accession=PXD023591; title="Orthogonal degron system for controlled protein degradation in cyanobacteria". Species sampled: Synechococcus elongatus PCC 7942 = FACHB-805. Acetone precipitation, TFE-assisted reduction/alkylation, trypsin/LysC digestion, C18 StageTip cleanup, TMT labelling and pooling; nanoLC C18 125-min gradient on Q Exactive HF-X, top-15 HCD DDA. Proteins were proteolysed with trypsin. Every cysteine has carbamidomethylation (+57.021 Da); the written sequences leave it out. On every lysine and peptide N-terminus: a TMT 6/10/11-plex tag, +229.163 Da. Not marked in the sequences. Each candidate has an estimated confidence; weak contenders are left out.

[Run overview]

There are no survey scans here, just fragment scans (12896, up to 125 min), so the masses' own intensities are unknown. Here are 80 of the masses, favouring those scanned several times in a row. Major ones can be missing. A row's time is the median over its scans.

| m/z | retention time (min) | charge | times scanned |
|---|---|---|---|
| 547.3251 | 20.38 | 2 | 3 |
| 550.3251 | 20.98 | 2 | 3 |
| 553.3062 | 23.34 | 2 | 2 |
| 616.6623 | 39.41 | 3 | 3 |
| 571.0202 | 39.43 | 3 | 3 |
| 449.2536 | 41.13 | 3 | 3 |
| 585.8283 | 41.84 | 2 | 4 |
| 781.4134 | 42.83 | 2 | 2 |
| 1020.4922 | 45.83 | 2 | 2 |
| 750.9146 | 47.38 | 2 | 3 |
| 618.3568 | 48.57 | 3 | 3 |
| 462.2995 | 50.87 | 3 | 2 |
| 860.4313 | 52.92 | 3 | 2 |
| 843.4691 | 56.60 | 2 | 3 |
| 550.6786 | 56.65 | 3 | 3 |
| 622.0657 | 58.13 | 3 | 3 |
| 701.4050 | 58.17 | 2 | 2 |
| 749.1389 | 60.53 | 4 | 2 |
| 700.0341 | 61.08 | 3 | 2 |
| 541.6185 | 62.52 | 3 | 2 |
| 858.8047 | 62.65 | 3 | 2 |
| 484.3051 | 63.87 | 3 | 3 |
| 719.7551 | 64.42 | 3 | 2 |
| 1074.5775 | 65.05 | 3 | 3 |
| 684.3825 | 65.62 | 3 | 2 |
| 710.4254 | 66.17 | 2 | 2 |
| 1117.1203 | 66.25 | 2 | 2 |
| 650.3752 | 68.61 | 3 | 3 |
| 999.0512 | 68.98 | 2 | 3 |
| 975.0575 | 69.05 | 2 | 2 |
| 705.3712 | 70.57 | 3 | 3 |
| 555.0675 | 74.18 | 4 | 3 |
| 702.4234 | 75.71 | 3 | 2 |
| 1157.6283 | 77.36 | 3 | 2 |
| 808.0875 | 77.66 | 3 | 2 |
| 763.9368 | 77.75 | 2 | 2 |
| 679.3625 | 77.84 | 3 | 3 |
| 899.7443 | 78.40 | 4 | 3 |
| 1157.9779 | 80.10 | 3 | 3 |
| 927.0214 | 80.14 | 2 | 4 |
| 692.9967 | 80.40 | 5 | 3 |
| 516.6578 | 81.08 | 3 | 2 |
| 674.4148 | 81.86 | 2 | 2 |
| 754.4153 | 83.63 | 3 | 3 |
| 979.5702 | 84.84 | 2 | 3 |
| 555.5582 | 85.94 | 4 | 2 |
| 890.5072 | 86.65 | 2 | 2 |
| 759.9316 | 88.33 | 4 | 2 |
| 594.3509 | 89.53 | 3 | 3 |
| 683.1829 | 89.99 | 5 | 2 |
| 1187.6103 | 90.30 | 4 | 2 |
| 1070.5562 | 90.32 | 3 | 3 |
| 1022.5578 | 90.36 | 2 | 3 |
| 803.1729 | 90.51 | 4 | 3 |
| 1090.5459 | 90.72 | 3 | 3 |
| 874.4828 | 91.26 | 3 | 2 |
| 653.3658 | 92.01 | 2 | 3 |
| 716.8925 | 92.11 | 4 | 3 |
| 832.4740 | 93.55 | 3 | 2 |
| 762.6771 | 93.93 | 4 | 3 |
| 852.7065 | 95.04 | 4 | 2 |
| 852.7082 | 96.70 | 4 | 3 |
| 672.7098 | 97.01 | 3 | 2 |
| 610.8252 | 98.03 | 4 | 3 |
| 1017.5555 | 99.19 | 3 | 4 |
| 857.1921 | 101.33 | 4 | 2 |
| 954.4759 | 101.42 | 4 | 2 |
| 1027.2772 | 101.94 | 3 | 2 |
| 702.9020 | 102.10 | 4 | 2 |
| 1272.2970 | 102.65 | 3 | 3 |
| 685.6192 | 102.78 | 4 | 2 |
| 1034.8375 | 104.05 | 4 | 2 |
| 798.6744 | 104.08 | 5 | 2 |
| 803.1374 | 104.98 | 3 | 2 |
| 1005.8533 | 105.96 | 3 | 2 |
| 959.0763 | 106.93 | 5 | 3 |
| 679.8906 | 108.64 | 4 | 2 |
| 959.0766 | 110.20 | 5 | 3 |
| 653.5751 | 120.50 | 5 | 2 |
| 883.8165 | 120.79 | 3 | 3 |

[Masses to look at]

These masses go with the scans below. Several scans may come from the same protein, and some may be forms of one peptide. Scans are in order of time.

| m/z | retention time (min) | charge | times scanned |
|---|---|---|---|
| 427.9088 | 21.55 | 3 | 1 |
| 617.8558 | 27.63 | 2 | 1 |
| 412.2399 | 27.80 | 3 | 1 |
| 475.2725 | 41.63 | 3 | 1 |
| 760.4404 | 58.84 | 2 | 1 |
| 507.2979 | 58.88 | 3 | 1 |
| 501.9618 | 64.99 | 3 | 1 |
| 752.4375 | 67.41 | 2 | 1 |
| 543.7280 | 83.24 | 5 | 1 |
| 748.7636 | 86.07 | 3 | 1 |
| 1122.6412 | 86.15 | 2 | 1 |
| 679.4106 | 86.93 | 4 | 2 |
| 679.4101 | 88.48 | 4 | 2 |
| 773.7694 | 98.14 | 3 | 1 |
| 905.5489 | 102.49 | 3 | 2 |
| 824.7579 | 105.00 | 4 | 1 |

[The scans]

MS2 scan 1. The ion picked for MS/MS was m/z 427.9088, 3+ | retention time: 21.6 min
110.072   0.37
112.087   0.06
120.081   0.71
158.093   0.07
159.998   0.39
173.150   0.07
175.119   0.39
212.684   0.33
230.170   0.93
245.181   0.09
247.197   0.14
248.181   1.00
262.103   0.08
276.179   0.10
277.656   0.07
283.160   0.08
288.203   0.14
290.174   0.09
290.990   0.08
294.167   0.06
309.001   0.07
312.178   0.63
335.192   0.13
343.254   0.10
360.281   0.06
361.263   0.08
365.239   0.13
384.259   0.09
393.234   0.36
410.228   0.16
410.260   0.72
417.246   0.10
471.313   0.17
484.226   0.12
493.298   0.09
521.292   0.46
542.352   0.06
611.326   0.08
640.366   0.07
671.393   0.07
Suggested sequence: LQAEGHELR
Confidence in the match: 99%
Source protein: Cell division inhibitor (SEA0049, Q8GIS3)
Fragment annotation: immonium H 110.072; immonium R-17 112.087; y1-17 158.093; y1 175.119; whole tag 230.170; y4^2+ 277.656; y2 288.203; b1 343.254; y3 417.246; b2 471.313; b3 542.352; y5 611.326; b4 671.393

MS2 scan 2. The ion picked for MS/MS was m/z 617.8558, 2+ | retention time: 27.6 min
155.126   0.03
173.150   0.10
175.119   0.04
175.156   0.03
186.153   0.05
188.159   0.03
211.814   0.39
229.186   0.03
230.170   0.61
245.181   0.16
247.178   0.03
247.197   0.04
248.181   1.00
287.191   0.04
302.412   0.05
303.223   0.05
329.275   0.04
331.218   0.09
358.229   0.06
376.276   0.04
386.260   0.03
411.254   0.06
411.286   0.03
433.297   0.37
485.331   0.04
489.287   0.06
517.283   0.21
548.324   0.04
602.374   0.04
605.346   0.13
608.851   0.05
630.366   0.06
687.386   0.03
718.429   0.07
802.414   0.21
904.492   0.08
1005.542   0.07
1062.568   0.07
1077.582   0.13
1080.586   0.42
Suggested sequence: TGEIGDGK
Confidence in the match: 99%
Source protein: Nitrogen regulatory protein P-II (glnB, P0A3F4)
Fragment annotation: whole tag 230.170; a1 303.223; b1 331.218; y1 376.276; y2 433.297; a3 489.287; b3 517.283; y3 548.324; a4 602.374; y4 605.346; prec-18^2+ 608.851; b4 630.366; b5 687.386; y5 718.429; b6 802.414; y7 904.492

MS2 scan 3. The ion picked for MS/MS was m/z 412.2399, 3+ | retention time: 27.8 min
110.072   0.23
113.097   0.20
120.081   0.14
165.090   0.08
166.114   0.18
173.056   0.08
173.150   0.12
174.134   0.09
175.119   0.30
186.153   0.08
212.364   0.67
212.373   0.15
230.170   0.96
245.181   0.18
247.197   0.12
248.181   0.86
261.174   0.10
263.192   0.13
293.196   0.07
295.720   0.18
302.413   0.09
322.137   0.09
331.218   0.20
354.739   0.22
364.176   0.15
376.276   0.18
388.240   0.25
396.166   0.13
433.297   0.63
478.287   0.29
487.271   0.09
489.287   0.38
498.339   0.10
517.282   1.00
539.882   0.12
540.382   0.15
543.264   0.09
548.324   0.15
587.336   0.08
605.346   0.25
The same neutral mass as scan 2, at another charge and at about the same time. Recurring here: that scan's b1, b3, y1, y2, y3 and y4.
Suggested sequence: TGEIGDGK
Confidence in the match: 99%
Source protein: Nitrogen regulatory protein P-II (glnB, P0A3F4)
Fragment annotation: whole tag 230.170; b1 331.218; y1 376.276; b2 388.240; y2 433.297; a3 489.287; b3 517.282; y3 548.324; y4-18 587.336; y4 605.346

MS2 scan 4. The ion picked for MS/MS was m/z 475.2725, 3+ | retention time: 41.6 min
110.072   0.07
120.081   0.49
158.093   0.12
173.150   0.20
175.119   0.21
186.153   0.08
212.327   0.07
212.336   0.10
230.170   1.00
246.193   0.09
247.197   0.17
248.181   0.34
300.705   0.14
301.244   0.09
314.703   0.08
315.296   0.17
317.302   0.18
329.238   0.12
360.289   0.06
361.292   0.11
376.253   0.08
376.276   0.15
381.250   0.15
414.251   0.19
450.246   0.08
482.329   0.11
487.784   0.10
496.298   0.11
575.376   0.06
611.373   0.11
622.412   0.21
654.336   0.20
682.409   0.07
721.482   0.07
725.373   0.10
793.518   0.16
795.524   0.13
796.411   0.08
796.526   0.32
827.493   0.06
Suggested sequence: RLEAAGFQFR
Confidence in the match: 99%
Source protein: Cell division inhibitor (SEA0049, Q8GIS3)
Fragment annotation: immonium F 120.081; y1-17 158.093; y1 175.119; whole tag 230.170; b3^2+ 314.703; b6^2+ 414.251; y3 450.246; b2-17 482.329; b7^2+ 487.784; b3-17 611.373; y5 654.336; b4-17 682.409; y6 725.373; y7 796.411; b6 827.493

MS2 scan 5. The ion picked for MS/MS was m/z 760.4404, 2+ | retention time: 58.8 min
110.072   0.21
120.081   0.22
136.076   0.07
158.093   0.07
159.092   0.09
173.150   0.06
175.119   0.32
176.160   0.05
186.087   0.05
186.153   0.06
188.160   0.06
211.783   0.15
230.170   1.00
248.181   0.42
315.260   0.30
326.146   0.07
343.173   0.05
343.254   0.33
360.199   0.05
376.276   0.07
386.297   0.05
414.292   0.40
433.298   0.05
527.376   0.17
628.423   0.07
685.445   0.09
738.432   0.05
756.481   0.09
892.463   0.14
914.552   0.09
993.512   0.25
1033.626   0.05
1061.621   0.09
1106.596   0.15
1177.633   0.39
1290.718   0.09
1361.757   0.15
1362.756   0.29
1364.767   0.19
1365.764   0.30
Suggested sequence: IAITGATGFVGQR
Confidence in the match: 99%
Source protein: Cell division inhibitor (SEA0049, Q8GIS3)
Fragment annotation: immonium F 120.081; y1-17 158.093; y1 175.119; internal GQ 186.087; whole tag 230.170; a1 315.260; y3-17 343.173; b1 343.254; y3 360.199; a2 386.297; b2 414.292; b3 527.376; b4 628.423; b5 685.445; b6 756.481; y9 892.463; b8 914.552; y10 993.512; a9 1033.626; b9 1061.621; y11 1106.596; y12 1177.633

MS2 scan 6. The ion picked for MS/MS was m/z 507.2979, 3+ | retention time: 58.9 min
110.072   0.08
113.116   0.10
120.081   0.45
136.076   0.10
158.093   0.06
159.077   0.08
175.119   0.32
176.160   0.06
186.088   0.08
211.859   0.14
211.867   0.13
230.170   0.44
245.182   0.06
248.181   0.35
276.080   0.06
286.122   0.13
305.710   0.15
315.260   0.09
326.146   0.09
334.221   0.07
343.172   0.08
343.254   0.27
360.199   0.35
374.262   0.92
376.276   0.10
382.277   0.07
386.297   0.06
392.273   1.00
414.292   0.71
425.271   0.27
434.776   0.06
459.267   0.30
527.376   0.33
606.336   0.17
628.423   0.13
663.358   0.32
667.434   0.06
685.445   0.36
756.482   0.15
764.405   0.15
Same neutral mass as scan 5, at another charge and at about the same time. The peaks in common include that scan's b1, b2, b3, b4, b5, b6, y1 and y3.
Suggested sequence: IAITGATGFVGQR
Confidence in the match: 99%
Source protein: Cell division inhibitor (SEA0049, Q8GIS3)
Fragment annotation: immonium F 120.081; y1-17 158.093; internal TG 159.077; y1 175.119; internal GQ 186.088; whole tag 230.170; a1 315.260; y3-17 343.172; b1 343.254; y3 360.199; a2 386.297; b2 414.292; y4 459.267; b3 527.376; y5 606.336; b4 628.423; y6 663.358; b5-18 667.434; b5 685.445; b6 756.482; y7 764.405

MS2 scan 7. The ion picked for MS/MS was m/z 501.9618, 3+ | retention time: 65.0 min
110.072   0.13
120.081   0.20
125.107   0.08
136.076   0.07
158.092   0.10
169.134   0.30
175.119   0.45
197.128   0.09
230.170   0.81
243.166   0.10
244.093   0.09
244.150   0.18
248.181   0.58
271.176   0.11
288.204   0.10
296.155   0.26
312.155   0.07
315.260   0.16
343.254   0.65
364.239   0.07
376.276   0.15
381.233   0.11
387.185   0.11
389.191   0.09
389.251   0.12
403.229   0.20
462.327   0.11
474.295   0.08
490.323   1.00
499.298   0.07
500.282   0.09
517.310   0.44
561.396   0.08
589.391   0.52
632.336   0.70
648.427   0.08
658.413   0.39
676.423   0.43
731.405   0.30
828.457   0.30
Suggested sequence: IFVSPVDQTIR
Confidence in the match: 99%
Source protein: Nitrogen regulatory protein P-II (glnB, P0A3F4)
Fragment annotation: immonium F 120.081; y1-17 158.092; internal PV-28 169.134; y1 175.119; internal PV 197.128; whole tag 230.170; internal DQ 244.093; y2-17 271.176; y2 288.204; internal PVD 312.155; a1 315.260; b1 343.254; y3 389.251; a2 462.327; b2 490.323; y4-18 499.298; y4-17 500.282; y4 517.310; a3 561.396; b3 589.391; y5 632.336; a4 648.427; b4-18 658.413; b4 676.423; y6 731.405; y7 828.457

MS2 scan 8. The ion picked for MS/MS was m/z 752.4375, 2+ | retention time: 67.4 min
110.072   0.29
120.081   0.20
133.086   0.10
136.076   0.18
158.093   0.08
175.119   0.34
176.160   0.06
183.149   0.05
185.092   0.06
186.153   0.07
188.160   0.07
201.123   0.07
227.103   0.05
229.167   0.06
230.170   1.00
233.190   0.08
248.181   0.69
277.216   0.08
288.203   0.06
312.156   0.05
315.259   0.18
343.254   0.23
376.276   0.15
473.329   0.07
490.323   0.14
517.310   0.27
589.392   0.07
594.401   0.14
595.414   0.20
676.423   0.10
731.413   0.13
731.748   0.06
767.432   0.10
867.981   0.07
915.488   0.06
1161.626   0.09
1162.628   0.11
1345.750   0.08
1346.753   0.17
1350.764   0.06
The same neutral mass as scan 7, at another charge, but 2 min later. The peaks in common include scan 7's b1, b2, b3, b4, y1, y2 and y4.
Suggested sequence: IFVSPVDQTIR
Confidence in the match: 99%
Source protein: Nitrogen regulatory protein P-II (glnB, P0A3F4)
Fragment annotation: immonium F 120.081; y1-17 158.093; y1 175.119; whole tag 230.170; y2 288.203; internal PVD 312.156; a1 315.259; b1 343.254; b2 490.323; y4 517.310; b3 589.392; b4 676.423; y8 915.488; y10 1161.626; y10 iso1 1162.628

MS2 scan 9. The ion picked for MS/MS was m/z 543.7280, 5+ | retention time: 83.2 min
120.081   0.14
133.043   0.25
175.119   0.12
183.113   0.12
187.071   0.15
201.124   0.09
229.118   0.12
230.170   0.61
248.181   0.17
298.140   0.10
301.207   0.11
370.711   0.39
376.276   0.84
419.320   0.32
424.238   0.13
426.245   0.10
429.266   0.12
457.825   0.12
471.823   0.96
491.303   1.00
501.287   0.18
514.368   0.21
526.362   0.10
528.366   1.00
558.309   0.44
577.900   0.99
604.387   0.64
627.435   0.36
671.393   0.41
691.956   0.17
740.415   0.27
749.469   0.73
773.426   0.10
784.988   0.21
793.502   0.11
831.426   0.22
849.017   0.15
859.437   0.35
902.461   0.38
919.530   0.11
Suggested sequence: LKLEIVVEDAQVDTVIDK
Confidence in the match: 99%
Source protein: Nitrogen regulatory protein P-II (glnB, P0A3F4)
Fragment annotation: internal TV-18 183.113; internal DA 187.071; internal TV 201.124; internal VE 229.118; whole tag 230.170; y1 376.276; b4^2+ 471.823; y2 491.303; y7-17^2+ 501.287; b5^2+ 528.366; b6^2+ 577.900; y3 604.387; b7^2+ 627.435; b8^2+ 691.956; b9^2+ 749.469; b10^2+ 784.988; b11^2+ 849.017; y6 919.530

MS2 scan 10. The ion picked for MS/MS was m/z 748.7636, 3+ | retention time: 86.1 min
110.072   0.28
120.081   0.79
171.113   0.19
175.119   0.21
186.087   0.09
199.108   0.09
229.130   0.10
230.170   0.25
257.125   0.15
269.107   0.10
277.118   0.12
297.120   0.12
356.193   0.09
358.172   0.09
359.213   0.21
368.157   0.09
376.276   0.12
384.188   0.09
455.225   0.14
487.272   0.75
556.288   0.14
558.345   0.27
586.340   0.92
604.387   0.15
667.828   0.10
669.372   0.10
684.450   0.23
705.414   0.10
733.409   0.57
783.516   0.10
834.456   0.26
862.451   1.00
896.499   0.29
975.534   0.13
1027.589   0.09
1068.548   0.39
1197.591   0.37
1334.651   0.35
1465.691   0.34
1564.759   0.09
Suggested sequence: LEIVVEDAQVDTVIDK
Confidence in the match: 85%
Other candidates: something else, probability 15%
Source protein: Nitrogen regulatory protein P-II (glnB, P0A3F4)
Fragment annotation: whole tag 230.170; y1 376.276; y3 604.387; b4 684.450; b5 783.516; b7 1027.589
Probably mixed in: EQVFELPTGGAAVMHEGDNLLYFAR [z=4] - y1 175.119; b2 487.272; y4 556.288; b3 586.340; y5 669.372; b4 733.409; b5 862.451; y7 896.499; b6 975.534; y9 1068.548; y10 1197.591; y11 1334.651; y12 1465.691; y13 1564.759

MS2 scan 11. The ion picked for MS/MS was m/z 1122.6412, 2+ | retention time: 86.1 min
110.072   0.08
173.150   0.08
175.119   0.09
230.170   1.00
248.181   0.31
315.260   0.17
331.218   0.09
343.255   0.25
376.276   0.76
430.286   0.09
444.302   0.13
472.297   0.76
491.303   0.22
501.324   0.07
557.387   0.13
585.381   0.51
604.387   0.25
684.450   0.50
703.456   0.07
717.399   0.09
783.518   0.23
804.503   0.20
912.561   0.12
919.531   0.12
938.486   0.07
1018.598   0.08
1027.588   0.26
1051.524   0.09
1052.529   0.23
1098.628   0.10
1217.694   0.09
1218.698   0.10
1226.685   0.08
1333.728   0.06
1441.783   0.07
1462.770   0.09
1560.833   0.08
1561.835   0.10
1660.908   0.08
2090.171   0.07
The same neutral mass as scan 10, at another charge and at about the same time. Shared peaks include scan 10's b4, b5, b7, y1 and y3.
Suggested sequence: LEIVVEDAQVDTVIDK
Confidence in the match: 99%
Source protein: Nitrogen regulatory protein P-II (glnB, P0A3F4)
Fragment annotation: whole tag 230.170; a1 315.260; b1 343.255; y1 376.276; a2 444.302; b2 472.297; y2 491.303; a3 557.387; b3 585.381; y3 604.387; b4 684.450; y4 703.456; b5 783.518; y5 804.503; b6 912.561; y6 919.531; y7 1018.598; b7 1027.588; b8 1098.628; y9 1217.694; y9 iso1 1218.698; b9 1226.685; y12 1560.833; y12 iso1 1561.835

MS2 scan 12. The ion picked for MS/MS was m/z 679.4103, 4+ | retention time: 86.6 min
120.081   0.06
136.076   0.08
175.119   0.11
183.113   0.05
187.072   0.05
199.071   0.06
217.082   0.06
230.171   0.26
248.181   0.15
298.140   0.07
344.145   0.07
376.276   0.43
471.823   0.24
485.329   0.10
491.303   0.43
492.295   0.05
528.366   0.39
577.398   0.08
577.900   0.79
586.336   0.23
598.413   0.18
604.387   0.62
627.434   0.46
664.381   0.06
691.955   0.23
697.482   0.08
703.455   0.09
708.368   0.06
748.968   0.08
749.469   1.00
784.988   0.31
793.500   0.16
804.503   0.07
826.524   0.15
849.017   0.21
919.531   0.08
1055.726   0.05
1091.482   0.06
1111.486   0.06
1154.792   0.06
Same neutral mass as scan 9, at another charge, but 3 min later. Recurring here: that scan's b8^2+, b9^2+, b10^2+, b11^2+, y1, y2, y3 and y6.
Suggested sequence: LKLEIVVEDAQVDTVIDK
Confidence in the match: 99%
Source protein: Nitrogen regulatory protein P-II (glnB, P0A3F4)
Fragment annotation: internal DA 187.072; internal DT-18 199.071; internal DT 217.082; whole tag 230.171; internal VED 344.145; y1 376.276; b4^2+ 471.823; y2 491.303; b5^2+ 528.366; b6^2+ 577.900; y3 604.387; b7^2+ 627.434; b8^2+ 691.955; y4 703.455; b9^2+ 749.469; b10^2+ 784.988; y5 804.503; b11^2+ 849.017; y6 919.531; b5 1055.726; b6 1154.792

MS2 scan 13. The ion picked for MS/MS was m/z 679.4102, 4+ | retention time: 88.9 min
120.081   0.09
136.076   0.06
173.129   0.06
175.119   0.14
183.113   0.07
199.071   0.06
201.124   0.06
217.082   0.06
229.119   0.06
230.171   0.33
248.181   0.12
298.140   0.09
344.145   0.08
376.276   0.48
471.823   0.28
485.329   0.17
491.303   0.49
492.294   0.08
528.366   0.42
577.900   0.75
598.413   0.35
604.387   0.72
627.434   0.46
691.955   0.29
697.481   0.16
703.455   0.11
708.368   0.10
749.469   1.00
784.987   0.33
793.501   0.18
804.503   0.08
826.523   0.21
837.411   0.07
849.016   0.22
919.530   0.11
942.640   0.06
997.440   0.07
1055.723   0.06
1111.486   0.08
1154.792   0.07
Same precursor as scan 12, but 2 min later. Shared peaks include scan 12's b10^2+, b11^2+, y1, y2, y3, y4, y5 and y6.
Suggested sequence: LKLEIVVEDAQVDTVIDK
Confidence in the match: 99%
Source protein: Nitrogen regulatory protein P-II (glnB, P0A3F4)
Fragment annotation: internal TV-28 173.129; internal TV-18 183.113; internal DT-18 199.071; internal TV 201.124; internal DT 217.082; internal VE 229.119; whole tag 230.171; internal VED 344.145; y1 376.276; b4^2+ 471.823; y2 491.303; b5^2+ 528.366; b6^2+ 577.900; y3 604.387; b7^2+ 627.434; b8^2+ 691.955; y4 703.455; b9^2+ 749.469; b10^2+ 784.987; y5 804.503; b11^2+ 849.016; y6 919.530; b4 942.640; b5 1055.723; b6 1154.792

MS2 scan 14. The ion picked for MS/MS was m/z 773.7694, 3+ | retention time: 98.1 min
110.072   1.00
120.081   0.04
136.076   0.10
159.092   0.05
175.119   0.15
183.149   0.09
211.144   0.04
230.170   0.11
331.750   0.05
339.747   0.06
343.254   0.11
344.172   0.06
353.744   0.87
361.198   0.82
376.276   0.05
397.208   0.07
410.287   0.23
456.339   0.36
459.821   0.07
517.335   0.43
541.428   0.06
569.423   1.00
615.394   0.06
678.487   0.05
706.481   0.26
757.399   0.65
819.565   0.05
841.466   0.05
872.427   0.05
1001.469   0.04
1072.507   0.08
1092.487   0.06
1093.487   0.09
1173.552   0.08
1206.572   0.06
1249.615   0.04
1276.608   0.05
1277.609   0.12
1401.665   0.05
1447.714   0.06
Suggested sequence: LLIHLVDLTAEDPIADWR
Confidence in the match: 99%
Source protein: GTPase Obg (obg, Q31PN0)
Fragment annotation: immonium H 110.072; immonium W 159.092; y1 175.119; internal PI-28 183.149; internal PI 211.144; whole tag 230.170; b1 343.254; y2-17 344.172; b4^2+ 353.744; y2 361.198; internal DPIA 397.208; b5^2+ 410.287; b2 456.339; b6^2+ 459.821; b7^2+ 517.335; a3 541.428; b3 569.423; b9-18^2+ 615.394; a4 678.487; b4 706.481; y6 757.399; b5 819.565; y7 872.427; y8 1001.469; y9 1072.507; y10 1173.552; y12 1401.665

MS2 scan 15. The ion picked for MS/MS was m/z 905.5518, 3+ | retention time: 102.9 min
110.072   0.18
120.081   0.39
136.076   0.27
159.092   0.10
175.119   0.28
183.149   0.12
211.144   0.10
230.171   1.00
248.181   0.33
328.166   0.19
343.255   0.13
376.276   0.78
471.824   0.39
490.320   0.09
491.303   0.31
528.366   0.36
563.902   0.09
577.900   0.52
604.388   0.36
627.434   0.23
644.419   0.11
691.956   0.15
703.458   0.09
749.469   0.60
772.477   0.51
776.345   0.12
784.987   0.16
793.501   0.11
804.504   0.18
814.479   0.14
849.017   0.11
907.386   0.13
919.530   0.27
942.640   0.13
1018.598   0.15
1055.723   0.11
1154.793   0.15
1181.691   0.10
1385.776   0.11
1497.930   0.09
The same neutral mass as scan 12, at another charge, but 16 min later. Shared peaks include scan 12's b10^2+, b11^2+, y1, y2, y3, y4, y5 and y6.
Suggested sequence: LKLEIVVEDAQVDTVIDK
Confidence in the match: 90%
Source protein: Nitrogen regulatory protein P-II (glnB, P0A3F4)
Fragment annotation: whole tag 230.171; b1 343.255; y1 376.276; b4^2+ 471.824; y2 491.303; b5^2+ 528.366; b6^2+ 577.900; y3 604.388; b7^2+ 627.434; b8^2+ 691.956; y4 703.458; b9^2+ 749.469; b10^2+ 784.987; y5 804.504; b11^2+ 849.017; y6 919.530; b4 942.640; y7 1018.598; b5 1055.723; b6 1154.793; b9 1497.930
Probably mixed in: SITLQPFTLVGATTQIGALTSPLR [z=3] - y1 175.119; b4 644.419; b5 772.477; y8 814.479; y14 1385.776

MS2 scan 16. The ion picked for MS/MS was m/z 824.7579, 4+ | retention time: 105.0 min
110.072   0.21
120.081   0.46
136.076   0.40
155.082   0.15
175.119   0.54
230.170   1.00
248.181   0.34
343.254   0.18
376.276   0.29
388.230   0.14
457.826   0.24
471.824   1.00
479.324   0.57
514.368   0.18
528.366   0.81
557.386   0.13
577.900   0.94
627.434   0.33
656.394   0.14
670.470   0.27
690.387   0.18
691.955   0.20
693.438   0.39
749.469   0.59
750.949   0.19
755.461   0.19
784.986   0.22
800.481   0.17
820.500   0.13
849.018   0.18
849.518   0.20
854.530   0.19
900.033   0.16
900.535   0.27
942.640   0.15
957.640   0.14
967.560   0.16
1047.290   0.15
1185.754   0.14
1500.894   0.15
Compared with scan 15, the neutral mass is about 581.37 Da heavier. The peaks in common include that scan's b4^2+, b5^2+, b6^2+, b7^2+, b8^2+, b9^2+, b10^2+ and b11^2+. Moved by the same mass: scan 15's y1 to 957.640 (y7 here), y3 to 1185.754 (y9 here), y6 to 1500.894 (y12 here).
Suggested sequence: LKLEIVVEDAQVDTVIDKIVAAAR
Confidence in the match: 90%
Source protein: Nitrogen regulatory protein P-II (glnB, P0A3F4)
Fragment annotation: y1 175.119; whole tag 230.170; b1 343.254; y4 388.230; b4^2+ 471.824; y7^2+ 479.324; b5^2+ 528.366; b6^2+ 577.900; b7^2+ 627.434; b8^2+ 691.955; y11^2+ 693.438; b9^2+ 749.469; y12^2+ 750.949; b10^2+ 784.986; y13^2+ 800.481; prec-17^4+ 820.500; b11^2+ 849.018; b11^2+ iso1 849.518; y15^2+ 900.033; y15^2+ iso1 900.535; b4 942.640; y7 957.640; y9 1185.754; y12 1500.894

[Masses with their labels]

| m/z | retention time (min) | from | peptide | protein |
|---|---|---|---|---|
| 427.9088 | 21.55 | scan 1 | LQAEGHELR | Cell division inhibitor (Q8GIS3) |
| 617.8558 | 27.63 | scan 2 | TGEIGDGK | glnB |
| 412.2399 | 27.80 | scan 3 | TGEIGDGK | glnB |
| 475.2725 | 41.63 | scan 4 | RLEAAGFQFR | Cell division inhibitor (Q8GIS3) |
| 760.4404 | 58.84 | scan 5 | IAITGATGFVGQR | Cell division inhibitor (Q8GIS3) |
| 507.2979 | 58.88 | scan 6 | IAITGATGFVGQR | Cell division inhibitor (Q8GIS3) |
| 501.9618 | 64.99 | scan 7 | IFVSPVDQTIR | glnB |
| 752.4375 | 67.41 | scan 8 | IFVSPVDQTIR | glnB |
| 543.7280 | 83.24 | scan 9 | LKLEIVVEDAQVDTVIDK | glnB |
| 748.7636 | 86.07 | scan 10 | LEIVVEDAQVDTVIDK | glnB |
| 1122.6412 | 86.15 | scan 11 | LEIVVEDAQVDTVIDK | glnB |
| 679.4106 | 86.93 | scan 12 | LKLEIVVEDAQVDTVIDK | glnB |
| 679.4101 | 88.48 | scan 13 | LKLEIVVEDAQVDTVIDK | glnB |
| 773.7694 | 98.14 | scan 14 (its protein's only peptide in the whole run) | LLIHLVDLTAEDPIADWR | obg (rests on one peptide) |
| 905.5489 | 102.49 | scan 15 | LKLEIVVEDAQVDTVIDK | glnB |
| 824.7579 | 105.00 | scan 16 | LKLEIVVEDAQVDTVIDKIVAAAR | glnB |

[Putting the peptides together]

- Scans 1, 4, 5 and 6: 3 peptides of Cell division inhibitor (SEA0049, Q8GIS3). These scans cover residues 3-15, 20-28 and 276-285 of its 298 residues.
- Scans 2, 3, 7, 8, 9, 10, 11, 12, 13, 15 and 16: 5 peptides of Nitrogen regulatory protein P-II (glnB, P0A3F4). These scans cover residues 59-101 of its 112 residues.